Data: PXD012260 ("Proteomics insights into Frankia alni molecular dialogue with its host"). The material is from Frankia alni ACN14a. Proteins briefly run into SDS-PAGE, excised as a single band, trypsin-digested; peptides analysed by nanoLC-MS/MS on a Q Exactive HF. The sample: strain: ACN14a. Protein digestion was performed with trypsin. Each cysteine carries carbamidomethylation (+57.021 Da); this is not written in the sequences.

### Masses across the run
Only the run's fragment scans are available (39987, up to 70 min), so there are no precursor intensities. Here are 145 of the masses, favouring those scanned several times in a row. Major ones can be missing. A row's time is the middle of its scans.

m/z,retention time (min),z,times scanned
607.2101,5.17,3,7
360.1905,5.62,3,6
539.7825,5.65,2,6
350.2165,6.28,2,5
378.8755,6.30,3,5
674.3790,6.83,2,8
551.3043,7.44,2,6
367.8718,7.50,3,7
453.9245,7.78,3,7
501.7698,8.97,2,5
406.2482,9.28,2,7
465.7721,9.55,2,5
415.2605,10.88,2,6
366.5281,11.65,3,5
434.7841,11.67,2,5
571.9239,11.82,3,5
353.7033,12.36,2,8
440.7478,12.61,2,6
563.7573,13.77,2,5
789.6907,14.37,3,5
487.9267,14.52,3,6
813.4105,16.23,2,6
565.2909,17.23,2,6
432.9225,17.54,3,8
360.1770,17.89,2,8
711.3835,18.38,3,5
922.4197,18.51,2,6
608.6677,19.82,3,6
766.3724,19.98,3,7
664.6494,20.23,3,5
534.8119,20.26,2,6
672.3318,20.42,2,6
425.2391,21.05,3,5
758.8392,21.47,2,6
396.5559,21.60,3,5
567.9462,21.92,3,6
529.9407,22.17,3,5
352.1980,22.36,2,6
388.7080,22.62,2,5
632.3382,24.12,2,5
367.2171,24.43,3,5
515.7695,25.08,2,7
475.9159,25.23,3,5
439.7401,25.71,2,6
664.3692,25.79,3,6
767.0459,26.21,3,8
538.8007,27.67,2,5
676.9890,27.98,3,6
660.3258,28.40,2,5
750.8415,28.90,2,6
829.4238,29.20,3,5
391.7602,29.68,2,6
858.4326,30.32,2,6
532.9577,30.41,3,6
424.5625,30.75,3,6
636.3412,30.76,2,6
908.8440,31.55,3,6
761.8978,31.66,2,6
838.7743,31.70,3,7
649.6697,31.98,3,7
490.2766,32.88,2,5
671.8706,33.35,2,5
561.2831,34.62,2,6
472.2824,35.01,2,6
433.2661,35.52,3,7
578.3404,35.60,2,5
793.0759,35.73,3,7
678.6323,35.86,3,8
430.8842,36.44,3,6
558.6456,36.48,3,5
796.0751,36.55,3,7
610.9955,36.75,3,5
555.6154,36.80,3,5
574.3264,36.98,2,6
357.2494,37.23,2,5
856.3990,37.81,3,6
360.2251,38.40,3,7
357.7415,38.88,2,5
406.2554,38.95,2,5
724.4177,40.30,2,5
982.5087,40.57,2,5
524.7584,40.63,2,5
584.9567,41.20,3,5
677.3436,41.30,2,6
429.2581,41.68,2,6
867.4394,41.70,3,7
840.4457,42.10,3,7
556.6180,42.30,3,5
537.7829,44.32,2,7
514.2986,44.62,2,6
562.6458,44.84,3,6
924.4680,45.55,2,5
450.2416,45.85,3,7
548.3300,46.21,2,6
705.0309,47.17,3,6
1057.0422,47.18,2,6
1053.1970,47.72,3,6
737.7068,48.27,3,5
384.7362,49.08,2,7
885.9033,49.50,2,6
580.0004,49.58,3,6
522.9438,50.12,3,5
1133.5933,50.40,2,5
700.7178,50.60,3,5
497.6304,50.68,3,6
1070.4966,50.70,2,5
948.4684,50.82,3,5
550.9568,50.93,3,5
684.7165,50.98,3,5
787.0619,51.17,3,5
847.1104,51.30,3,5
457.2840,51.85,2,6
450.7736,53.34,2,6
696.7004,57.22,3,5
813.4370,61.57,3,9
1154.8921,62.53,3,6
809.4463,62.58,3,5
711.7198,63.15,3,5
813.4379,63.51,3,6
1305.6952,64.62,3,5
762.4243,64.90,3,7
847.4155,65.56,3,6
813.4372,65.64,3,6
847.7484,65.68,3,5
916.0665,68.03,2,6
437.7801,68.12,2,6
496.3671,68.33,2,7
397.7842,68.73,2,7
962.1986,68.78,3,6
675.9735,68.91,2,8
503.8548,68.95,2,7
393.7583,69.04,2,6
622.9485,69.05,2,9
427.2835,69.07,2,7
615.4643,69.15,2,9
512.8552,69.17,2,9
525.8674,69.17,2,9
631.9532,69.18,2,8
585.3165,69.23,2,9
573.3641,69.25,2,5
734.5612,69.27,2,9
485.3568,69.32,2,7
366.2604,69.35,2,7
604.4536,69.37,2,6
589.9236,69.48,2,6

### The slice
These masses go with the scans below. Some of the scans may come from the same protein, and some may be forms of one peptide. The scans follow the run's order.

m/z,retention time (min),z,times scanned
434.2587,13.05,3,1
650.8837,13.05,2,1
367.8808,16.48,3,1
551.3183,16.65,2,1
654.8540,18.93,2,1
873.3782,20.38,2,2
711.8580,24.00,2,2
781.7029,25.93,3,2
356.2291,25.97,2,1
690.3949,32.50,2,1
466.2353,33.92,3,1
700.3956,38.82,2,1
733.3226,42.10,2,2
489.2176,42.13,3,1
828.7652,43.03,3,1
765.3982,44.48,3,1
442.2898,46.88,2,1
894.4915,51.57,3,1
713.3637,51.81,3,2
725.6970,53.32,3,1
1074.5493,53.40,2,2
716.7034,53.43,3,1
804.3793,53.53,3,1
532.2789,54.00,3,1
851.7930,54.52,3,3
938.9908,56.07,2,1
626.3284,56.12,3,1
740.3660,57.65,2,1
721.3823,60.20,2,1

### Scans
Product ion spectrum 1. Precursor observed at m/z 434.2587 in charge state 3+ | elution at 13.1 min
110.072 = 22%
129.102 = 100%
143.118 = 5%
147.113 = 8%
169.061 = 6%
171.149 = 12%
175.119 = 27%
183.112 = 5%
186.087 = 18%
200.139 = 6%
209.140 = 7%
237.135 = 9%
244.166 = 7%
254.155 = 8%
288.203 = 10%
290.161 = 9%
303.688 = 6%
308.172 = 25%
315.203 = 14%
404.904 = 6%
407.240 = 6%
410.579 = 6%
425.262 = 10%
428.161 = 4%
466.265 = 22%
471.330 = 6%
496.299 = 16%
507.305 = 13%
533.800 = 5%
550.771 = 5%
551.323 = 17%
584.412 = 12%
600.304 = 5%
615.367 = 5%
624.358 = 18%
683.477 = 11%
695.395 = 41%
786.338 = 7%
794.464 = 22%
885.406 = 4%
Best hit: AKGLHVAQAHLR
Est. probability: 0.99
From: Oxidoreductase,alpha subunit (FRAAL1051, Q0RRU9)
Peak identities: imm(H) at 110.072; y1 at 175.119; b2-NH3 at 183.112; b2 at 200.139; int. HV-CO at 209.140; int. HV at 237.135; b5²⁺ at 254.155; y2 at 288.203; b6²⁺ at 303.688; int. GLH at 308.172; int. GLHV at 407.240; y11³⁺ at 410.579; y3 at 425.262; y8²⁺ at 466.265; y4 at 496.299; b5 at 507.305; y10²⁺ at 551.323; y11²⁺ at 615.367; y5 at 624.358; y6 at 695.395; y7 at 794.464

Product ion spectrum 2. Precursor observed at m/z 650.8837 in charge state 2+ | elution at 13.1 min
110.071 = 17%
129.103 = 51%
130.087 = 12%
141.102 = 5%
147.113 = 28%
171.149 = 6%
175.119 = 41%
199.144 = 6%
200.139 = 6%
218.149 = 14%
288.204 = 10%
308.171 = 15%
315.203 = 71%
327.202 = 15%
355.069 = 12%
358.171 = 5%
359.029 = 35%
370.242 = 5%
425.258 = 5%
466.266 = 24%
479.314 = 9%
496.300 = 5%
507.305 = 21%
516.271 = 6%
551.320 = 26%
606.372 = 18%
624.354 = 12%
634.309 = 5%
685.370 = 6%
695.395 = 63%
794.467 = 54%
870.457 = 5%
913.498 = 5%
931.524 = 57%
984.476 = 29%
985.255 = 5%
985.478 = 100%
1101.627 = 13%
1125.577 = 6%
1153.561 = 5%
The same neutral mass as scan 1, in a different charge state and at about the same time. Shared peaks include scan 1's y2, y3, y4, y5, y6, y7, y8²⁺ and y10²⁺.
Best hit: AKGLHVAQAHLR
Est. probability: 0.99
From: Oxidoreductase,alpha subunit (FRAAL1051, Q0RRU9)
Peak identities: imm(H) at 110.071; y1 at 175.119; b2 at 200.139; y2 at 288.204; int. GLH at 308.171; b4 at 370.242; y3 at 425.258; y8²⁺ at 466.266; y4 at 496.300; b5 at 507.305; y10²⁺ at 551.320; b6 at 606.372; y5 at 624.354; y6 at 695.395; y7 at 794.467; y8 at 931.524; y10 at 1101.627

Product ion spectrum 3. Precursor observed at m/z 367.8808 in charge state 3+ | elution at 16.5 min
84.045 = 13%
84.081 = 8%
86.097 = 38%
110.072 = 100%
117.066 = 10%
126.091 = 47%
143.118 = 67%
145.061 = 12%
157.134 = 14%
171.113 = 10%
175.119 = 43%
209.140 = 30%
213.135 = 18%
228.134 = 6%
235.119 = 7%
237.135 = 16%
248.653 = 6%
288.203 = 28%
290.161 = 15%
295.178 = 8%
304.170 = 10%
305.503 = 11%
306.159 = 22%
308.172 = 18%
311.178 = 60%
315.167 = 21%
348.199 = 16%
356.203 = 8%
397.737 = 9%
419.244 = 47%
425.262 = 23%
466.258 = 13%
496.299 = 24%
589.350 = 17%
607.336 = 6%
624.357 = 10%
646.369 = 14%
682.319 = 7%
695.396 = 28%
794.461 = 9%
Against scan 2, this peptide measures about 199.13 Da lighter. Recurring here: that scan's y1, y2, y3, y4, y5, y6 and y7. Moved by the same mass: that scan's b4 to 171.113 (b2 here), b5 to 308.172 (b3 here).
Best hit: GLHVAQAHLR
Est. probability: 0.99
From: Oxidoreductase,alpha subunit (FRAAL1051, Q0RRU9)
Peak identities: imm(Q-NH3) at 84.045; imm(L/I) at 86.097; imm(H) at 110.072; a2 at 143.118; b2 at 171.113; y1 at 175.119; int. HV-CO at 209.140; y3²⁺ at 213.135; int. HV at 237.135; y4²⁺ at 248.653; y2 at 288.203; b3-H2O at 290.161; y5-NH3²⁺ at 304.170; b3 at 308.172; y8³⁺ at 311.178; y6²⁺ at 348.199; y7²⁺ at 397.737; y3 at 425.262; y4 at 496.299; y5-NH3 at 607.336; y5 at 624.357; y6 at 695.396; y7 at 794.461

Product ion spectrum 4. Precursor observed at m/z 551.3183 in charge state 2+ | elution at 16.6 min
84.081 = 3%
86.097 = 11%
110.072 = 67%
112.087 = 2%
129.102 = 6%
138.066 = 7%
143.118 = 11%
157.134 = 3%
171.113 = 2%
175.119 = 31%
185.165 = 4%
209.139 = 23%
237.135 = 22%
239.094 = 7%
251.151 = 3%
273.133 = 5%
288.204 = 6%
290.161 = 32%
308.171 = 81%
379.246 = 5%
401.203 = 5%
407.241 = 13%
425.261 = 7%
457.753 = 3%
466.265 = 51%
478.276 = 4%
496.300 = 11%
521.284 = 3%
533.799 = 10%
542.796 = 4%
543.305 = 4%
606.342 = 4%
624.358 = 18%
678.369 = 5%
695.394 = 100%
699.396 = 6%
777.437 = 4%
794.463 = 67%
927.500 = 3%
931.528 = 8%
Same neutral mass as scan 3, in a different charge state and at about the same time. Shared peaks include scan 3's b3, y1, y2, y3, y4, y5, y6 and y7.
Best hit: GLHVAQAHLR
Est. probability: 0.99
From: Oxidoreductase,alpha subunit (FRAAL1051, Q0RRU9)
Peak identities: imm(L/I) at 86.097; imm(H) at 110.072; imm(R-NH3) at 112.087; a2 at 143.118; b2 at 171.113; y1 at 175.119; int. HV-CO at 209.139; int. HV at 237.135; int. LH at 251.151; y2 at 288.204; b3-H2O at 290.161; b3 at 308.171; a4 at 379.246; b4 at 407.241; y3 at 425.261; y8-NH3²⁺ at 457.753; y8²⁺ at 466.265; b5 at 478.276; y4 at 496.300; b6 at 606.342; y5 at 624.358; y6-NH3 at 678.369; y6 at 695.394; y7-NH3 at 777.437; y7 at 794.463; y8 at 931.528

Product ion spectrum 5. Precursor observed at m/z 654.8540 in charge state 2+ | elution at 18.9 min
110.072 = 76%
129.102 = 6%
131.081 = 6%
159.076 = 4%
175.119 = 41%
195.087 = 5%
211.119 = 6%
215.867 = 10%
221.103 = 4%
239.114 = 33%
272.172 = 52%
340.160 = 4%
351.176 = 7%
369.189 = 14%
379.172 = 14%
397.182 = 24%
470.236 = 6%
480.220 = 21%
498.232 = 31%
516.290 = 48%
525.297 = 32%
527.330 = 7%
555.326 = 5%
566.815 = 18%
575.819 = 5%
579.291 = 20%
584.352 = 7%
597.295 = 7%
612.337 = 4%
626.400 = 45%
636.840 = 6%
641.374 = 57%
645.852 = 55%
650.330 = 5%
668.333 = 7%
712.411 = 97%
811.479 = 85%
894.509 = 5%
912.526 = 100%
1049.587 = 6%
Best hit: SATHTVAGGPAALR
Est. probability: 0.99
From: phosphate acyltransferase (FRAAL5805, Q0RDM9)
Peak identities: imm(H) at 110.072; a2 at 131.081; b2 at 159.076; y1 at 175.119; int. TH-CO at 211.119; int. TH-H2O at 221.103; int. TH at 239.114; int. THT at 340.160; a4 at 369.189; b4-H2O at 379.172; b4 at 397.182; a5 at 470.236; b5-H2O at 480.220; b5 at 498.232; y11-H2O²⁺ at 516.290; y11²⁺ at 525.297; y5 at 527.330; y12-H2O²⁺ at 566.815; y12²⁺ at 575.819; b6-H2O at 579.291; y6 at 584.352; b6 at 597.295; y7 at 641.374; prec-H2O²⁺ at 645.852; b7-H2O at 650.330; b7 at 668.333; y8 at 712.411; y9 at 811.479; y10-H2O at 894.509; y10 at 912.526; y11 at 1049.587

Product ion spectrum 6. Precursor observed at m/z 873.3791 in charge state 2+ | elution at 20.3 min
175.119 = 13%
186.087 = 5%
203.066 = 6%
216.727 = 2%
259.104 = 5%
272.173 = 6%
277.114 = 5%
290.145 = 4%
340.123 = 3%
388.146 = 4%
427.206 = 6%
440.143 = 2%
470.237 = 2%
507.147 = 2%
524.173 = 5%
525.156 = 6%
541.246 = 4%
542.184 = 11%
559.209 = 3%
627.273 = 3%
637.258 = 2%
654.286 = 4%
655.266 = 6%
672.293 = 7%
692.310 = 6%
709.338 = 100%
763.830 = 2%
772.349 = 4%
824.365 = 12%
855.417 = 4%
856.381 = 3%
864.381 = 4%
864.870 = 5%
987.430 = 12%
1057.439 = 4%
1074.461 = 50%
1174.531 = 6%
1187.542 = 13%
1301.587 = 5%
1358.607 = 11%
Best hit: SDGQGNISYDPANHDR
Est. probability: 0.99
From: Oxidoreductase,alpha subunit (FRAAL1051, Q0RRU9)
Peak identities: y1 at 175.119; int. GQ at 186.087; b2 at 203.066; y2 at 290.145; b4 at 388.146; y3 at 427.206; y4 at 541.246; b6-NH3 at 542.184; b6 at 559.209; b7-H2O at 654.286; b7-NH3 at 655.266; b7 at 672.293; y6-NH3 at 692.310; y6 at 709.338; y14-NH3²⁺ at 763.830; y14²⁺ at 772.349; y7 at 824.365; prec-NH3²⁺ at 864.870; y8 at 987.430; y9-NH3 at 1057.439; y9 at 1074.461; y10 at 1187.542; y11 at 1301.587; y12 at 1358.607

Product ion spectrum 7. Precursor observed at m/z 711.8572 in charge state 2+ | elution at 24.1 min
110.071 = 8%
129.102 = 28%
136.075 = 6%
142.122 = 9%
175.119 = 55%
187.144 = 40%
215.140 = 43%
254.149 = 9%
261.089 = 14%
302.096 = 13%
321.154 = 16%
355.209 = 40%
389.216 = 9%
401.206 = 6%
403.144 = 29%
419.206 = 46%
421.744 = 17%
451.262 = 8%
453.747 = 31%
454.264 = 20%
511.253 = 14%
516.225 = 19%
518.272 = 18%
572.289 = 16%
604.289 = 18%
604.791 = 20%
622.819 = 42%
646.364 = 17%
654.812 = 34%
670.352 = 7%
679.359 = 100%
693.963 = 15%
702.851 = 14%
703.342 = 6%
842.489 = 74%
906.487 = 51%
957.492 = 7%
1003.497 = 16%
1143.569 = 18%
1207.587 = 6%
Best hit: not identified

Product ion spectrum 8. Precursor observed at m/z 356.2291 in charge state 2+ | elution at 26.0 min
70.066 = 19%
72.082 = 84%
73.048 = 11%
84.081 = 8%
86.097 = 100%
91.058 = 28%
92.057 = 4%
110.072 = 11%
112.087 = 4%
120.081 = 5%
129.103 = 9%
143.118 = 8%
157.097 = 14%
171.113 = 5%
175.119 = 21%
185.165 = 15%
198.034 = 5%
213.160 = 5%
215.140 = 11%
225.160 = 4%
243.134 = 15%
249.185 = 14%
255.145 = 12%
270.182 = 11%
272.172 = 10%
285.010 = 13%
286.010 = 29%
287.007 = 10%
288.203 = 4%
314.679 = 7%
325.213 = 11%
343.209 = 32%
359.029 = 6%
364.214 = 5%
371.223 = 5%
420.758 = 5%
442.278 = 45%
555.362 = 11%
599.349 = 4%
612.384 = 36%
Best hit: VGLVAPR
Est. probability: 0.99
From: phosphate acyltransferase (FRAAL5805, Q0RDM9)
Peak identities: imm(P) at 70.066; imm(V) at 72.082; imm(L/I) at 86.097; imm(R-NH3) at 112.087; a2 at 129.103; int. GL-CO at 143.118; b2 at 157.097; int. GL at 171.113; y1 at 175.119; int. LV-CO at 185.165; int. LV at 213.160; y2-NH3 at 255.145; b3 at 270.182; y2 at 272.172; y3 at 343.209; y4 at 442.278; y5 at 555.362; y6 at 612.384

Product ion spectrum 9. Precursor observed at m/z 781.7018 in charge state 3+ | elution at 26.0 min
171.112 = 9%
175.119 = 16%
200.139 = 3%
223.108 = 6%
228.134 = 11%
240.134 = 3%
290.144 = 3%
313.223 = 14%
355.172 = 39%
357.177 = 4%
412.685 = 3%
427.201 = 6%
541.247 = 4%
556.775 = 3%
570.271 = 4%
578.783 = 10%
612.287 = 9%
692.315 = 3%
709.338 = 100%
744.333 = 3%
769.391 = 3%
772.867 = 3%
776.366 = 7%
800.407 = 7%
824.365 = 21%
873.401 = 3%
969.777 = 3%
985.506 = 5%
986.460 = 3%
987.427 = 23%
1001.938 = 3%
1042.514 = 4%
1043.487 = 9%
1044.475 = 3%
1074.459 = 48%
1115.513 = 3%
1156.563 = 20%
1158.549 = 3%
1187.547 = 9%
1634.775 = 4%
Against scan 6, this peptide measures about 597.34 Da heavier. The peaks in common include that scan's y2, y3, y4, y6, y7, y8, y9 and y10. Moved by the same mass: that scan's b2 to 800.407 (b8 here), b4 to 985.506 (b10 here), b6 to 1156.563 (b12 here).
Best hit: IGGIEKSDGQGNISYDPANHDR
Est. probability: 0.99
From: Oxidoreductase,alpha subunit (FRAAL1051, Q0RRU9)
Peak identities: b2 at 171.112; y1 at 175.119; a3 at 200.139; b3 at 228.134; y2 at 290.144; y6²⁺ at 355.172; int. GGIE at 357.177; y7²⁺ at 412.685; y3 at 427.201; y4 at 541.247; b12-NH3²⁺ at 570.271; b12²⁺ at 578.783; y5 at 612.287; y6-NH3 at 692.315; y6 at 709.338; b8 at 800.407; y7 at 824.365; b10 at 985.506; y8 at 987.427; y18²⁺ at 1001.938; b11 at 1042.514; y9 at 1074.459; y21²⁺ at 1115.513; b12 at 1156.563; y10 at 1187.547; b16 at 1634.775

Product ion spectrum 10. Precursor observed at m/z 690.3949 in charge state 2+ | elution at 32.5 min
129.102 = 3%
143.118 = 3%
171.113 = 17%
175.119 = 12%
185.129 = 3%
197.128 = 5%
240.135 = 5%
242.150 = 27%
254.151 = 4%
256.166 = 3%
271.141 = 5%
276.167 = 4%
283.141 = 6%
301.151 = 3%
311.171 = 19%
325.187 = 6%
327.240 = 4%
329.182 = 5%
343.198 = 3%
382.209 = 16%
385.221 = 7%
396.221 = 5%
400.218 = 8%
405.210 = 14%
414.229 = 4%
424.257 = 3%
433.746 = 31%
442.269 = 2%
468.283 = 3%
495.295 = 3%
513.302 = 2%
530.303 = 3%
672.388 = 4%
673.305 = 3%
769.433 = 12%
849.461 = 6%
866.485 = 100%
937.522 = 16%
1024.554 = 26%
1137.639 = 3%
Best hit: not identified
Some peaks fit a peptide that may have been co-isolated: VAALSAPPAAGVQAR, charge 2, m/z 689.89; its peaks: b2 at 171.113; y1 at 175.119; b3 at 242.150; b5 at 442.269; b6 at 513.302; y5 at 530.303; y8 at 769.433; y9 at 866.485; y10 at 937.522; y11 at 1024.554; y12 at 1137.639

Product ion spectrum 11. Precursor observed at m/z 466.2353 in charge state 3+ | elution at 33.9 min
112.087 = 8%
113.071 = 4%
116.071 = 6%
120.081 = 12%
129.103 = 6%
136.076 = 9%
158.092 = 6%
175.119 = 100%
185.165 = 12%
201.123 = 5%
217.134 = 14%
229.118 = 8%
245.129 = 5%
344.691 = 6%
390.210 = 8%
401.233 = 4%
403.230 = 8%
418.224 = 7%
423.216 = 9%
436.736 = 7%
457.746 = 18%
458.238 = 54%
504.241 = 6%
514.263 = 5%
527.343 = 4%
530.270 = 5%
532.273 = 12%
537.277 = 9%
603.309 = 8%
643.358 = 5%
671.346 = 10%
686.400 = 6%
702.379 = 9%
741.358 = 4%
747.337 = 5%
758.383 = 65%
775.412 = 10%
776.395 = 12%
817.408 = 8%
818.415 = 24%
Best hit: LVDGEWHIDGQK
Est. probability: 0.60
Other candidates: GARDPSYLFGGTR (prob. 0.20)
More than one sequence is compatible with the scan.
From: Acyl-CoA dehydrogenase (FRAAL3464, Q0RK51), if the peptide is right
Peak identities, taking the likeliest candidate: y1-H2O at 129.103; a2 at 185.165

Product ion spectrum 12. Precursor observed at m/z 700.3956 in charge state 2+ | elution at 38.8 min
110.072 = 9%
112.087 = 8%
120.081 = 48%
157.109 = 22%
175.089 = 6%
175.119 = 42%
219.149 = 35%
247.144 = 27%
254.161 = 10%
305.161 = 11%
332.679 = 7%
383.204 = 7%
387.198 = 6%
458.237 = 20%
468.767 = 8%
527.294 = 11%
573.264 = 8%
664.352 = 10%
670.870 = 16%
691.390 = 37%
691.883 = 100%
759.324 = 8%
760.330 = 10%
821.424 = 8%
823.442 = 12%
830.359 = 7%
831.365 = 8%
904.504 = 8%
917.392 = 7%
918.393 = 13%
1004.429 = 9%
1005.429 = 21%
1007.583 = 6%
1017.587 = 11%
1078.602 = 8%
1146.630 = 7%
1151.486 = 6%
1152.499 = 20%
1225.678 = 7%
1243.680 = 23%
Best hit: RPEIAAANIAAFR
Est. probability: 0.99
From: Oxidoreductase,alpha subunit (FRAAL1051, Q0RRU9)
Peak identities: imm(R-NH3) at 112.087; imm(F) at 120.081; y1-H2O at 157.109; y1 at 175.119; b2 at 254.161; y2-NH3 at 305.161; b3 at 383.204; b9²⁺ at 468.767; y6 at 691.390; prec-NH3²⁺ at 691.883; b8 at 823.442; y9 at 904.504; y10 at 1017.587; b11 at 1078.602; y11 at 1146.630; b12 at 1225.678; y12 at 1243.680
Another precursor seems to contribute: VFFSSAADDAPDR, charge 2, m/z 699.32; its peaks: b2 at 247.144; y3 at 387.198; y4 at 458.237; y5 at 573.264; y7 at 759.324; y9 at 917.392; y10 at 1004.429

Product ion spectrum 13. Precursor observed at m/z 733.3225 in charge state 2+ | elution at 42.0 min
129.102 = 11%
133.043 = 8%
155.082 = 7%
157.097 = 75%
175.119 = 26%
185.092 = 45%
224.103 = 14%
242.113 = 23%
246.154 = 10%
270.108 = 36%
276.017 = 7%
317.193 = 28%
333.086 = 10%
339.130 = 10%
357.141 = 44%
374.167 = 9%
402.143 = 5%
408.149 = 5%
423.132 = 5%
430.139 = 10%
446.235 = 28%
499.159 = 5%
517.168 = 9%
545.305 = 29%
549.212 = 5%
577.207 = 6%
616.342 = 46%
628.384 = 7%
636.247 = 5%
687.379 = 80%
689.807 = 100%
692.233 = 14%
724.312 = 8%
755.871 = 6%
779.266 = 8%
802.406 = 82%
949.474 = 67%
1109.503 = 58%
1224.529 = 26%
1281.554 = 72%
Best hit: SPGDCFDAAVEAAR
Est. probability: 0.99
From: Oxidoreductase,alpha subunit (FRAAL1051, Q0RRU9)
Peak identities: imm(C(cam)) at 133.043; int. PG at 155.082; a2 at 157.097; y1 at 175.119; b2 at 185.092; b3-H2O at 224.103; b3 at 242.113; y2 at 246.154; int. PGD at 270.108; y3 at 317.193; int. GDC at 333.086; b4-H2O at 339.130; b4 at 357.141; int. DCF at 423.132; int. PGDC at 430.139; y4 at 446.235; b5-H2O at 499.159; b5 at 517.168; y5 at 545.305; int. PGDCF at 577.207; y6 at 616.342; y7 at 687.379; y13²⁺ at 689.807; int. PGDCFD at 692.233; prec-H2O²⁺ at 724.312; b7 at 779.266; y8 at 802.406; y9 at 949.474; y10 at 1109.503; y11 at 1224.529; y12 at 1281.554

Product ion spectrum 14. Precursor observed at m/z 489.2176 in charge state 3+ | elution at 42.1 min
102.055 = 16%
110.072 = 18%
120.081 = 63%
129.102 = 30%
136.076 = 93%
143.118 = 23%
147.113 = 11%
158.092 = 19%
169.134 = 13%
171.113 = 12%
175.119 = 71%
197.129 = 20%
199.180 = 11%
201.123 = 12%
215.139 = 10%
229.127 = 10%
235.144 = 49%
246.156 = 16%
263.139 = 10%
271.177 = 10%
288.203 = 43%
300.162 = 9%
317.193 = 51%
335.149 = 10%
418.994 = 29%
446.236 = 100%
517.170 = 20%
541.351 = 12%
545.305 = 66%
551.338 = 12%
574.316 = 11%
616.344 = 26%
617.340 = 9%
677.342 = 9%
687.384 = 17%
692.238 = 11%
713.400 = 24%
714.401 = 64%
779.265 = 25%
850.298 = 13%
Same neutral mass as scan 13, at another charge and at about the same time. Recurring here: scan 13's b7, y1, y2, y3, y4, y5, y6 and y7.
Best hit: SPGDCFDAAVEAAR
Est. probability: 0.99
From: Oxidoreductase,alpha subunit (FRAAL1051, Q0RRU9)
Peak identities: imm(E) at 102.055; imm(F) at 120.081; int. AV-CO at 143.118; y1-NH3 at 158.092; int. AV at 171.113; y1 at 175.119; y2-NH3 at 229.127; y2 at 246.156; y3-NH3 at 300.162; y3 at 317.193; y4 at 446.236; b5 at 517.170; y5 at 545.305; y6 at 616.344; y7 at 687.384; int. PGDCFD at 692.238; b7 at 779.265; b8 at 850.298

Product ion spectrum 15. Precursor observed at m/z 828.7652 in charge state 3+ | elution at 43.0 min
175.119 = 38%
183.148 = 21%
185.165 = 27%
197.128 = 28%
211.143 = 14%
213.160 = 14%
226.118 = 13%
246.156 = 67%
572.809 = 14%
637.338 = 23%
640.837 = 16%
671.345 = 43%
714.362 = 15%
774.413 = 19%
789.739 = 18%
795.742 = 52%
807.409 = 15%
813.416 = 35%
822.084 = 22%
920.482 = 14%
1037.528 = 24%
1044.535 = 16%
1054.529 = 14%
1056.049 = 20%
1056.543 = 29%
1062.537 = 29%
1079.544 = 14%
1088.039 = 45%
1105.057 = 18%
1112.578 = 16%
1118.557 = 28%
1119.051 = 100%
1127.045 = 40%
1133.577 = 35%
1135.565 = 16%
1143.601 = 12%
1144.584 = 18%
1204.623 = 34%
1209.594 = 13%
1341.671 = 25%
Best hit: VPLTSM(ox)TINAVHAAEETAGSVNKK
Est. probability: 0.90
From: Oxidoreductase,alpha subunit (FRAAL1051, Q0RRU9)
Peak identities: b2 at 197.128; b12²⁺ at 640.837; y13²⁺ at 671.345; y23³⁺ at 795.742; y16²⁺ at 813.416; y18²⁺ at 920.482; y20²⁺ at 1037.528; b10 at 1044.535; y10 at 1062.537; y21-NH3²⁺ at 1079.544; y21²⁺ at 1088.039; y22-CH4SO²⁺ at 1112.578; y11 at 1133.577; y22-H2O²⁺ at 1135.565; b11 at 1143.601; y22²⁺ at 1144.584; y12 at 1204.623; y13 at 1341.671

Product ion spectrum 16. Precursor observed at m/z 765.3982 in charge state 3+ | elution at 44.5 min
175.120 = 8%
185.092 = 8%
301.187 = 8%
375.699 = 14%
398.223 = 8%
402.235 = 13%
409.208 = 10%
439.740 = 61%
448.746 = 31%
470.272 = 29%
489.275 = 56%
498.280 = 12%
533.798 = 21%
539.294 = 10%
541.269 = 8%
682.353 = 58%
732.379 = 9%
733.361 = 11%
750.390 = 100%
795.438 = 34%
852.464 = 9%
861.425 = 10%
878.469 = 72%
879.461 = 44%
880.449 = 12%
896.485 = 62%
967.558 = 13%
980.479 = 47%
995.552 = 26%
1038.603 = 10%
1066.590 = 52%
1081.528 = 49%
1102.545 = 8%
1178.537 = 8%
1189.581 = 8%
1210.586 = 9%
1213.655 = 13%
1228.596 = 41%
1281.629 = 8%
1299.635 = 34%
Best hit: REALPDLTVAFTTEPNHTGPK
Est. probability: 0.99
From: Oxidoreductase,alpha subunit (FRAAL1051, Q0RRU9)
Peak identities: y3 at 301.187; y7²⁺ at 375.699; b7²⁺ at 398.223; y4 at 402.235; b8-H2O²⁺ at 439.740; b8²⁺ at 448.746; b4 at 470.272; b9-H2O²⁺ at 489.275; b9²⁺ at 498.280; b10²⁺ at 533.798; y5 at 539.294; y10²⁺ at 541.269; b6 at 682.353; y7-H2O at 732.379; y7-NH3 at 733.361; y7 at 750.390; b7 at 795.438; y8-H2O at 861.425; b8-H2O at 878.469; b8-NH3 at 879.461; b8 at 896.485; a9 at 967.558; y9 at 980.479; b9 at 995.552; b10 at 1066.590; y10 at 1081.528; y11-H2O at 1210.586; b11 at 1213.655; y11 at 1228.596; y12-H2O at 1281.629; y12 at 1299.635

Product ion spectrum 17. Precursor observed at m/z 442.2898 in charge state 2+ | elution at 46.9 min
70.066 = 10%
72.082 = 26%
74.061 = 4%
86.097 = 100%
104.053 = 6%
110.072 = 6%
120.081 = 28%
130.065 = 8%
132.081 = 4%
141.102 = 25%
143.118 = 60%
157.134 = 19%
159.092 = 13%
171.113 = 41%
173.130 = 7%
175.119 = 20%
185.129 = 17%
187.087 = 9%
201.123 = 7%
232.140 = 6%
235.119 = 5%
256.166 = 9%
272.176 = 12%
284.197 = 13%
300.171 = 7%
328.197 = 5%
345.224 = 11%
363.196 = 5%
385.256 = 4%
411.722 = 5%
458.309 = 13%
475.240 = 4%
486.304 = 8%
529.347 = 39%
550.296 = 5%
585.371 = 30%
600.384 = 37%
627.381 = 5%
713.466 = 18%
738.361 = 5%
Best hit: AVLAAIIGR
Est. probability: 0.99
From: phosphate acyltransferase (FRAAL5805, Q0RDM9)
Peak identities: imm(V) at 72.082; imm(L/I) at 86.097; a2 at 143.118; int. LA-CO at 157.134; b2 at 171.113; y1 at 175.119; int. LA at 185.129; y2 at 232.140; int. LAA at 256.166; b3 at 284.197; y3-NH3 at 328.197; y3 at 345.224; y4 at 458.309; y5 at 529.347; y6 at 600.384; y7 at 713.466

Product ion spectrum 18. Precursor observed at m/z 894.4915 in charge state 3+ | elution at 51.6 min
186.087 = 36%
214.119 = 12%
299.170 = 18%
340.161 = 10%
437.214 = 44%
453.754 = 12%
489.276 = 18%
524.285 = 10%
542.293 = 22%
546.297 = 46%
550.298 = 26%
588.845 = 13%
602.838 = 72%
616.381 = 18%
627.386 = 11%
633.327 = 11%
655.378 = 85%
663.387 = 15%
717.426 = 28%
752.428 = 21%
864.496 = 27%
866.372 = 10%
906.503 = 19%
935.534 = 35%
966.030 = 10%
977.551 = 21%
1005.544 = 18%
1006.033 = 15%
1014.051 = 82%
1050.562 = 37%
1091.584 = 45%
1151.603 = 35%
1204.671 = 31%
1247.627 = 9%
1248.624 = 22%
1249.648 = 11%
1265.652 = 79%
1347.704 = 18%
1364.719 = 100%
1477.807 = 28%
Best hit: ANLKDLPPGANLIVNTDAFTGGNLKK
Est. probability: 0.99
From: Oxidoreductase,alpha subunit (FRAAL1051, Q0RRU9)
Peak identities: b2 at 186.087; int. VN at 214.119; b3 at 299.170; int. PGAN at 340.161; int. PPGAN at 437.214; b9²⁺ at 453.754; b10²⁺ at 489.276; b5-H2O at 524.285; b5 at 542.293; b11²⁺ at 546.297; int. PPGANL at 550.298; b12²⁺ at 602.838; y6 at 616.381; a6 at 627.386; y12²⁺ at 633.327; b6 at 655.378; y7 at 717.426; b7 at 752.428; y8 at 864.496; b9 at 906.503; y9 at 935.534; b10 at 977.551; y20-NH3²⁺ at 1005.544; y20²⁺ at 1014.051; y10 at 1050.562; b11 at 1091.584; y11 at 1151.603; b12 at 1204.671; y12-H2O at 1247.627; y12-NH3 at 1248.624; y12 at 1265.652; y13-NH3 at 1347.704; y13 at 1364.719; y14 at 1477.807

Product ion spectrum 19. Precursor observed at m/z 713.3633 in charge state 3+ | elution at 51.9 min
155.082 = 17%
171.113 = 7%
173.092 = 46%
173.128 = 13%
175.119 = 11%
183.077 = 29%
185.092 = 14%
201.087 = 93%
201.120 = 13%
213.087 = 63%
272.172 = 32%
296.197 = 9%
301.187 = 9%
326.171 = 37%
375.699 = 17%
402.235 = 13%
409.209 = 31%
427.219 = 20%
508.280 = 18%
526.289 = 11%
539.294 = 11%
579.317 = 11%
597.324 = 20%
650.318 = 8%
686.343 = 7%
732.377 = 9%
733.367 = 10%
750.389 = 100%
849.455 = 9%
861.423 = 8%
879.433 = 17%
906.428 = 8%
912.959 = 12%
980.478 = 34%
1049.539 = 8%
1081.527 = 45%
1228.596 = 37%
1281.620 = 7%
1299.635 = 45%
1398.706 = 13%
Relative to scan 16, the neutral mass is about 156.10 Da lighter. Recurring here: scan 16's y4, y5, y7, y7²⁺, y9, y10, y11 and y12.
Best hit: EALPDLTVAFTTEPNHTGPK
Est. probability: 0.99
From: Oxidoreductase,alpha subunit (FRAAL1051, Q0RRU9)
Peak identities: int. GP at 155.082; int. VA at 171.113; a2 at 173.092; b2-H2O at 183.077; int. PD-CO at 185.092; b2 at 201.087; int. PD at 213.087; y3 at 301.187; int. LPD at 326.171; y7²⁺ at 375.699; y4 at 402.235; int. PDLT at 427.219; int. PDLTV at 526.289; y5 at 539.294; int. PDLTVA at 597.324; y12²⁺ at 650.318; y7-H2O at 732.377; y7-NH3 at 733.367; y7 at 750.389; y8-H2O at 861.423; y8 at 879.433; y17²⁺ at 912.959; y9 at 980.478; y10 at 1081.527; y11 at 1228.596; y12-H2O at 1281.620; y12 at 1299.635; y13 at 1398.706

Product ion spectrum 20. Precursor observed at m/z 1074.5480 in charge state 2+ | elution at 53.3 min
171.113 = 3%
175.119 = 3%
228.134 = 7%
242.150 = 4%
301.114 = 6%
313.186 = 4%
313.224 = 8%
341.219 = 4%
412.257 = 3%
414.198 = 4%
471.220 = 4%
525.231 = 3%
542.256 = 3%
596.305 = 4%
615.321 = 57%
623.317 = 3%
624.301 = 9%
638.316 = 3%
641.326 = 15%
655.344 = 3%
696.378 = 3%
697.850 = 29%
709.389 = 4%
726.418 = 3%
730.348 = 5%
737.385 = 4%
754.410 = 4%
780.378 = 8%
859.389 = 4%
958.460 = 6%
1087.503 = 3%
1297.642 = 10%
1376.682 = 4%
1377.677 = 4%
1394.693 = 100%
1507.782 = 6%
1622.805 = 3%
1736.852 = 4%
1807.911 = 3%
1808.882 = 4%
Best hit: VAGIANDIPPLEVEDPSGQAR
Est. probability: 0.99
From: Oxidoreductase,alpha subunit (FRAAL1051, Q0RRU9)
Peak identities: b2 at 171.113; y1 at 175.119; b3 at 228.134; int. AGI at 242.150; int. AND at 301.114; int. AGIA at 313.186; a4 at 313.224; b4 at 341.219; b5 at 412.257; int. IAND at 414.198; y6 at 615.321; b7-H2O at 623.317; b7-NH3 at 624.301; b7 at 641.326; y13²⁺ at 697.850; a8 at 726.418; y7 at 730.348; b8-NH3 at 737.385; b8 at 754.410; y8 at 859.389; y9 at 958.460; y10 at 1087.503; y12 at 1297.642; y13-H2O at 1376.682; y13-NH3 at 1377.677; y13 at 1394.693; y14 at 1507.782; y15 at 1622.805; y16 at 1736.852

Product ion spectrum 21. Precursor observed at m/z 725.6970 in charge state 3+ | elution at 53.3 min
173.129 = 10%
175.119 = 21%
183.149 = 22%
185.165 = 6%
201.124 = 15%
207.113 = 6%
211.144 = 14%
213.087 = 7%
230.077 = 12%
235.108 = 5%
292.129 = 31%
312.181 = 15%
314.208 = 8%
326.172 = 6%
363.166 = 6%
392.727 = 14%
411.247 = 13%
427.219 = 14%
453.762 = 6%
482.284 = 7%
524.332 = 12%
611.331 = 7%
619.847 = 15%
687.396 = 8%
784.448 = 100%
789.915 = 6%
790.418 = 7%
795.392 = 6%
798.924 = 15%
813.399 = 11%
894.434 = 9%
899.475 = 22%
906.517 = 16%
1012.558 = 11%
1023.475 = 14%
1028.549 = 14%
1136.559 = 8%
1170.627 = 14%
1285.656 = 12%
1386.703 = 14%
Best hit: AGYATDPLTDGTLDPYLVHR
Est. probability: 0.99
From: Oxidoreductase,alpha subunit (FRAAL1051, Q0RRU9)
Peak identities: y1 at 175.119; int. PL-CO at 183.149; int. YA-CO at 207.113; int. PL at 211.144; int. DP at 213.087; int. YA at 235.108; b3 at 292.129; y2 at 312.181; int. DPL at 326.172; b4 at 363.166; y6²⁺ at 392.727; y3 at 411.247; int. TDPL at 427.219; y4 at 524.332; y5 at 687.396; y6 at 784.448; y14-H2O²⁺ at 789.915; y14-NH3²⁺ at 790.418; y14²⁺ at 798.924; y7 at 899.475; y8 at 1012.558; y10 at 1170.627; y11 at 1285.656; y12 at 1386.703
Another precursor seems to contribute: TVLIEFDSVEAAR, charge 2, m/z 725.38; its peaks: b2 at 201.124; b3 at 314.208; y8 at 894.434; y9 at 1023.475; y10 at 1136.559

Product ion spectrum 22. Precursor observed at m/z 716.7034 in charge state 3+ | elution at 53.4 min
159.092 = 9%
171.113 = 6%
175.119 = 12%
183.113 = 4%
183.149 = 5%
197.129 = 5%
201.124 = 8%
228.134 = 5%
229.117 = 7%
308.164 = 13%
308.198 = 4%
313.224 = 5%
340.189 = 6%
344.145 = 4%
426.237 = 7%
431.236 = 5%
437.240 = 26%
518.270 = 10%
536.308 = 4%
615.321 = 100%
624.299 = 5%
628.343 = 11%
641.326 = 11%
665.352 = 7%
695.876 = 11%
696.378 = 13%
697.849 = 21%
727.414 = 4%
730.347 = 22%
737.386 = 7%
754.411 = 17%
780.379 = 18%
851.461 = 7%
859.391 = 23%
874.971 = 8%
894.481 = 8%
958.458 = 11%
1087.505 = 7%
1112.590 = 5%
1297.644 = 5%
Same neutral mass as scan 20, at another charge and at about the same time. Recurring here: scan 20's y1, y6, y7, y8, y9, y10, y12 and y13²⁺.
Best hit: VAGIANDIPPLEVEDPSGQAR
Est. probability: 0.99
From: Oxidoreductase,alpha subunit (FRAAL1051, Q0RRU9)
Peak identities: b2 at 171.113; y1 at 175.119; int. DI-CO at 201.124; b3 at 228.134; int. DI at 229.117; y6²⁺ at 308.164; int. IPP at 308.198; int. PLE at 340.189; int. VED at 344.145; y4 at 431.236; int. PPLE at 437.240; y5 at 518.270; int. PPLEV at 536.308; y6 at 615.321; b7-NH3 at 624.299; b7 at 641.326; int. PPLEVE at 665.352; y13²⁺ at 697.849; y7 at 730.347; b8-NH3 at 737.386; b8 at 754.411; b9 at 851.461; y8 at 859.391; y9 at 958.458; y10 at 1087.505; y12 at 1297.644

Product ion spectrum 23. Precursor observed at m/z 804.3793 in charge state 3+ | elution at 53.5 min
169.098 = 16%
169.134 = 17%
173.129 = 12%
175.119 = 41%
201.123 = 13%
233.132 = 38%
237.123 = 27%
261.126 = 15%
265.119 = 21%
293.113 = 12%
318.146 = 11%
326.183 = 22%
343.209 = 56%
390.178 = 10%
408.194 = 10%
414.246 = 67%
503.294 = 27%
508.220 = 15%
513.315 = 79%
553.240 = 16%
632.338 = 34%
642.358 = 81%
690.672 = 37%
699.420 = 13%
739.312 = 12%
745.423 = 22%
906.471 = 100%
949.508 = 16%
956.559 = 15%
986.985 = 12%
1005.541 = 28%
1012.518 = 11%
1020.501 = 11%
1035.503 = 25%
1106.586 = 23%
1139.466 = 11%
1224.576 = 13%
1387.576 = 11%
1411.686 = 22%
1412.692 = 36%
Best hit: AGFNYGETTESFTVTYEVAPAR selected as M+1
Est. probability: 0.99
From: Oxidoreductase,alpha subunit (FRAAL1051, Q0RRU9)
Peak identities: int. AP at 169.098; int. TV-CO at 173.129; y1 at 175.119; int. TV at 201.123; int. TY-CO at 237.123; int. TY at 265.119; int. YE at 293.113; y3-NH3 at 326.183; y3 at 343.209; b4 at 390.178; y4 at 414.246; y5 at 513.315; b5 at 553.240; y6 at 642.358; b7 at 739.312; y8 at 906.471; y9 at 1005.541; y10 at 1106.586; b11-H2O at 1139.466; b13-H2O at 1387.576

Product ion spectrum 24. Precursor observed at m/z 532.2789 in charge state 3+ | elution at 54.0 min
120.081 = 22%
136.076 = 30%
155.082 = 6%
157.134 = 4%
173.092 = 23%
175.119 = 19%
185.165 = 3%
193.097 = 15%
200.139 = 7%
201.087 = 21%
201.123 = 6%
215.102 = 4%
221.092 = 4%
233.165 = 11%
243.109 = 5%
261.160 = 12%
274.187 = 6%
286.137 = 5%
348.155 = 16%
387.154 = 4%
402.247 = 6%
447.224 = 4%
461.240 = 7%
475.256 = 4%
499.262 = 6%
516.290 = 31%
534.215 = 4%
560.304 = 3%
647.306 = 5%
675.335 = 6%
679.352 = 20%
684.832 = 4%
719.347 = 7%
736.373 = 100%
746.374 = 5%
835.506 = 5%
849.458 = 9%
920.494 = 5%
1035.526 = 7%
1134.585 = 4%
Best hit: AEFLVDAIGYNQVR
Est. probability: 0.99
From: Oxidoreductase,alpha subunit (FRAAL1051, Q0RRU9)
Peak identities: imm(F) at 120.081; imm(Y) at 136.076; a2 at 173.092; y1 at 175.119; int. GY-CO at 193.097; b2 at 201.087; int. VD at 215.102; int. GY at 221.092; int. FL-CO at 233.165; int. NQ at 243.109; int. FL at 261.160; y2 at 274.187; int. VDA at 286.137; b3 at 348.155; y3 at 402.247; b4 at 461.240; int. FLVD at 475.256; y4-NH3 at 499.262; y4 at 516.290; b5 at 560.304; b6 at 675.335; y5 at 679.352; y6-NH3 at 719.347; y6 at 736.373; b7 at 746.374; y7 at 849.458; y8 at 920.494; y9 at 1035.526; y10 at 1134.585

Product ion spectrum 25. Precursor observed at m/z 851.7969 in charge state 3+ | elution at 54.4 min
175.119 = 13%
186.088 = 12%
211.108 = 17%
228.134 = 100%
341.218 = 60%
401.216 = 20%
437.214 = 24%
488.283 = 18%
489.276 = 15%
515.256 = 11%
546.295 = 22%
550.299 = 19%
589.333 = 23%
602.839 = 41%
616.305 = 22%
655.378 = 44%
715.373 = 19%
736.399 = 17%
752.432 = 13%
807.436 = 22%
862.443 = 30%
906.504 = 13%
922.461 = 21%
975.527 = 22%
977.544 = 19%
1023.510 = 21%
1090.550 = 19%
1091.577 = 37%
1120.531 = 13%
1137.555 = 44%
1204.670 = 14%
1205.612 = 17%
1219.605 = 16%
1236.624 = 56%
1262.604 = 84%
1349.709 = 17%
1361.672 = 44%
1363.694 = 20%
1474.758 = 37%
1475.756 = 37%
Against scan 18, this peptide measures about 128.08 Da lighter. Recurring here: that scan's b7, b9, b10, b10²⁺, b11, b11²⁺, b12 and b12²⁺. Shifted by that mass: scan 18's y7 to 589.333 (y6 here), y8 to 736.399 (y7 here), y9 to 807.436 (y8 here), y10 to 922.461 (y9 here), y11 to 1023.510 (y10 here).
Best hit: ANLKDLPPGANLIVNTDAFTGGNLK
Est. probability: 0.99
From: Oxidoreductase,alpha subunit (FRAAL1051, Q0RRU9)
Peak identities: b2 at 186.088; int. PPGAN at 437.214; y5 at 488.283; b10²⁺ at 489.276; b11²⁺ at 546.295; int. PPGANL at 550.299; y6 at 589.333; b12²⁺ at 602.839; b6 at 655.378; y7 at 736.399; b7 at 752.432; y8 at 807.436; b9 at 906.504; y9 at 922.461; b10 at 977.544; y10 at 1023.510; b11 at 1091.577; y11-NH3 at 1120.531; y11 at 1137.555; b12 at 1204.670; y12-NH3 at 1219.605; y12 at 1236.624; y13 at 1349.709
Another precursor seems to contribute: VQLVGDDLFVTNPER, charge 2, m/z 851.44; its peaks: y1 at 175.119; b2 at 228.134; b3 at 341.218; y3 at 401.216; y4 at 515.256; y5 at 616.305; y6 at 715.373; y7 at 862.443; y8 at 975.527; y9 at 1090.550; y11 at 1262.604; y12 at 1361.672; y13 at 1474.758

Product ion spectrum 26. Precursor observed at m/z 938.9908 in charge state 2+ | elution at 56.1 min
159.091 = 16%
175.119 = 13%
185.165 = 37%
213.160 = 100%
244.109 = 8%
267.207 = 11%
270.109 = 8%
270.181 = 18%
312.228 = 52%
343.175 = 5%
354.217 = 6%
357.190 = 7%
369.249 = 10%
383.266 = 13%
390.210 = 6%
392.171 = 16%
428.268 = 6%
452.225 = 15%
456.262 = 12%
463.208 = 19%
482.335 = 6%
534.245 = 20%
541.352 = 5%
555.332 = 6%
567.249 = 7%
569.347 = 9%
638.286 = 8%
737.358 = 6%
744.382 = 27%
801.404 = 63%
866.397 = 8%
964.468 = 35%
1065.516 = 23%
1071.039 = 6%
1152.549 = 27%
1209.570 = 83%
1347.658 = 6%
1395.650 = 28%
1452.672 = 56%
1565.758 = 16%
Best hit: VLVLGWGSTYGPIAAGCR
Est. probability: 0.99
From: Oxidoreductase,alpha subunit (FRAAL1051, Q0RRU9)
Peak identities: imm(W) at 159.091; y1 at 175.119; a2 at 185.165; b2 at 213.160; int. GW at 244.109; int. VLG at 270.181; b3 at 312.228; int. LGW at 357.190; int. LVLG at 383.266; y3 at 392.171; int. VLGW at 456.262; y4 at 463.208; b5 at 482.335; y5 at 534.245; y7 at 744.382; y8 at 801.404; y9 at 964.468; y10 at 1065.516; y11 at 1152.549; y12 at 1209.570; y13 at 1395.650; y14 at 1452.672; y15 at 1565.758

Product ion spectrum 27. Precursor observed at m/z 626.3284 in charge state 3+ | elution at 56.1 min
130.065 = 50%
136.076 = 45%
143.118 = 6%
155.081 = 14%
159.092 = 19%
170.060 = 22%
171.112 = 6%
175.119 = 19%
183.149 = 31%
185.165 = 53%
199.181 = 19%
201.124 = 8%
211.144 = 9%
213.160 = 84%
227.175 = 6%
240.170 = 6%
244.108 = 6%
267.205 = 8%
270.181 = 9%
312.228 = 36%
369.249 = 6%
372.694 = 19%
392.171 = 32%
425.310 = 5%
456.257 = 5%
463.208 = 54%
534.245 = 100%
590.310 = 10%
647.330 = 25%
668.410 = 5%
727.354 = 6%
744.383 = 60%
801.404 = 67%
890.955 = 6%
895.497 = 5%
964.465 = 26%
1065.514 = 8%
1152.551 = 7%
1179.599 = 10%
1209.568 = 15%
Same neutral mass as scan 26, at another charge and at about the same time. Shared peaks include scan 26's y4, y5, y7, y8, y9, y10, y11 and y12.
Best hit: VLVLGWGSTYGPIAAGCR
Est. probability: 0.99
From: Oxidoreductase,alpha subunit (FRAAL1051, Q0RRU9)
Peak identities: imm(Y) at 136.076; int. LG-CO at 143.118; int. GP at 155.081; imm(W) at 159.092; int. LG at 171.112; y1 at 175.119; int. PI-CO at 183.149; a2 at 185.165; int. PI at 211.144; b2 at 213.160; int. GW at 244.108; int. VLG at 270.181; b3 at 312.228; y7²⁺ at 372.694; y3 at 392.171; b4 at 425.310; y4 at 463.208; y5 at 534.245; y6 at 647.330; b6 at 668.410; y7-NH3 at 727.354; y7 at 744.383; y8 at 801.404; b9-H2O at 895.497; y9 at 964.465; y10 at 1065.514; y11 at 1152.551; y12 at 1209.568

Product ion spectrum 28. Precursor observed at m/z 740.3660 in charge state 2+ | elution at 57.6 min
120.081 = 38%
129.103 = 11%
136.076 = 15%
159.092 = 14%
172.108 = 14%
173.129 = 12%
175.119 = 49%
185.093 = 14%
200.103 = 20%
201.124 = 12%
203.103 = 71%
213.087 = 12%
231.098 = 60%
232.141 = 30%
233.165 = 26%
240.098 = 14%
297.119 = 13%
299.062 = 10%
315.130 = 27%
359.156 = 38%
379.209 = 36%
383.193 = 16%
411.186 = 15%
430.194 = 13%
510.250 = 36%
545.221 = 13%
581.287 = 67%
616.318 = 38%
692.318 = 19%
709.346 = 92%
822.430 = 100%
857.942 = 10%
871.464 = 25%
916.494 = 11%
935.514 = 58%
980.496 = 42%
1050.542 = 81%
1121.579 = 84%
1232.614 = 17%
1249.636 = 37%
Best hit: TEQADLLQAMFGR
Est. probability: 0.99
From: Oxidoreductase,alpha subunit (FRAAL1051, Q0RRU9)
Peak identities: imm(F) at 120.081; int. QA-CO at 172.108; y1 at 175.119; int. QA at 200.103; a2 at 203.103; b2-H2O at 213.087; b2 at 231.098; y2 at 232.141; int. QAD at 315.130; b3 at 359.156; y3 at 379.209; b4 at 430.194; y4 at 510.250; b5 at 545.221; y5 at 581.287; y11-H2O²⁺ at 616.318; y6-NH3 at 692.318; y6 at 709.346; y7 at 822.430; y8 at 935.514; y9 at 1050.542; y10 at 1121.579; y11-NH3 at 1232.614; y11 at 1249.636

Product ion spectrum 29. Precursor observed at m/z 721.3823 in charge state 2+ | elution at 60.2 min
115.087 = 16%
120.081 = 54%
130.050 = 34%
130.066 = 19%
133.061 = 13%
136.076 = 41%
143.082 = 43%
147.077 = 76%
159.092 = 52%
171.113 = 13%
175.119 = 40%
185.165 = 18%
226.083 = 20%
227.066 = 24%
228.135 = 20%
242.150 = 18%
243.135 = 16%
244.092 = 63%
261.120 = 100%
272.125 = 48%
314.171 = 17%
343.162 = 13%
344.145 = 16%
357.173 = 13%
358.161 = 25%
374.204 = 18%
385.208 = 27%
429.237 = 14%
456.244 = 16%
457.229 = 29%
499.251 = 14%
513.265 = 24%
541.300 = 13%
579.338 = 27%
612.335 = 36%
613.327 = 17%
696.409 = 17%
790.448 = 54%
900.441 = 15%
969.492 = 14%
Best hit: AAELAGVLEDVINQ
Est. probability: 0.99
From: Oxidoreductase,alpha subunit (FRAAL1051, Q0RRU9)
Peak identities: a2 at 115.087; y1-NH3 at 130.050; b2 at 143.082; y1 at 147.077; int. IN at 228.135; int. LAG at 242.150; int. EL at 243.135; y2-NH3 at 244.092; y2 at 261.120; b3 at 272.125; int. AEL at 314.171; int. EDV at 344.145; int. LED at 358.161; y3 at 374.204; b4 at 385.208; b5 at 456.244; int. VLED at 457.229; b6 at 513.265; b7 at 612.335; b10 at 969.492

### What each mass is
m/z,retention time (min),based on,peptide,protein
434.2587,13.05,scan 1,AKGLHVAQAHLR,"Oxidoreductase,alpha subunit (Q0RRU9)"
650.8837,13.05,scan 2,AKGLHVAQAHLR,"Oxidoreductase,alpha subunit (Q0RRU9)"
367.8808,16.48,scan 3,GLHVAQAHLR,"Oxidoreductase,alpha subunit (Q0RRU9)"
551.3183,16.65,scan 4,GLHVAQAHLR,"Oxidoreductase,alpha subunit (Q0RRU9)"
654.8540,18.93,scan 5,SATHTVAGGPAALR,phosphate acyltransferase (Q0RDM9)
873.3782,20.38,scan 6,SDGQGNISYDPANHDR,"Oxidoreductase,alpha subunit (Q0RRU9)"
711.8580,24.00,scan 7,unknown,-
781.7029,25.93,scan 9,IGGIEKSDGQGNISYDPANHDR,"Oxidoreductase,alpha subunit (Q0RRU9)"
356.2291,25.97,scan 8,VGLVAPR,phosphate acyltransferase (Q0RDM9)
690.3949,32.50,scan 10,unknown,-
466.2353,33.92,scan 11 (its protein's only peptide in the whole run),LVDGEWHIDGQK (uncertain),"Acyl-CoA dehydrogenase (Q0RK51), if the peptide is right (rests on one peptide)"
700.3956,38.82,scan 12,RPEIAAANIAAFR,"Oxidoreductase,alpha subunit (Q0RRU9)"
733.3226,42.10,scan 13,SPGDCFDAAVEAAR,"Oxidoreductase,alpha subunit (Q0RRU9)"
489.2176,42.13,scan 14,SPGDCFDAAVEAAR,"Oxidoreductase,alpha subunit (Q0RRU9)"
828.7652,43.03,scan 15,VPLTSM(ox)TINAVHAAEETAGSVNKK,"Oxidoreductase,alpha subunit (Q0RRU9)"
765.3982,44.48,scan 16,REALPDLTVAFTTEPNHTGPK,"Oxidoreductase,alpha subunit (Q0RRU9)"
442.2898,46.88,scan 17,AVLAAIIGR,phosphate acyltransferase (Q0RDM9)
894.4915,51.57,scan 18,ANLKDLPPGANLIVNTDAFTGGNLKK,"Oxidoreductase,alpha subunit (Q0RRU9)"
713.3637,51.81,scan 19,EALPDLTVAFTTEPNHTGPK,"Oxidoreductase,alpha subunit (Q0RRU9)"
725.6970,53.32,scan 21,AGYATDPLTDGTLDPYLVHR,"Oxidoreductase,alpha subunit (Q0RRU9)"
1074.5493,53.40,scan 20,VAGIANDIPPLEVEDPSGQAR,"Oxidoreductase,alpha subunit (Q0RRU9)"
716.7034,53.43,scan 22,VAGIANDIPPLEVEDPSGQAR,"Oxidoreductase,alpha subunit (Q0RRU9)"
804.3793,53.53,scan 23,AGFNYGETTESFTVTYEVAPAR selected as M+1,"Oxidoreductase,alpha subunit (Q0RRU9)"
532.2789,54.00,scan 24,AEFLVDAIGYNQVR,"Oxidoreductase,alpha subunit (Q0RRU9)"
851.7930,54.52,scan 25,ANLKDLPPGANLIVNTDAFTGGNLK,"Oxidoreductase,alpha subunit (Q0RRU9)"
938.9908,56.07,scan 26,VLVLGWGSTYGPIAAGCR,"Oxidoreductase,alpha subunit (Q0RRU9)"
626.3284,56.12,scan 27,VLVLGWGSTYGPIAAGCR,"Oxidoreductase,alpha subunit (Q0RRU9)"
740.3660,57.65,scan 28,TEQADLLQAMFGR,"Oxidoreductase,alpha subunit (Q0RRU9)"
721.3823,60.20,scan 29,AAELAGVLEDVINQ,"Oxidoreductase,alpha subunit (Q0RRU9)"

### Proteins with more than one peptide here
- Scans 1, 2, 3, 4, 6, 9, 12, 13, 14, 15, 16, 18, 19, 20, 21, 22, 23, 24, 25, 26, 27, 28 and 29: 18 peptides of Oxidoreductase,alpha subunit (FRAAL1051, Q0RRU9). These scans cover residues 126-195, 231-265, 389-401, 414-427, 456-476, 506-527, 536-574, 578-589, 624-637 and 643-656 of its 656 residues.
- Scans 5, 8 and 17: 3 peptides of phosphate acyltransferase (FRAAL5805, Q0RDM9). These scans cover residues 62-75, 126-134 and 177-183 of its 357 residues.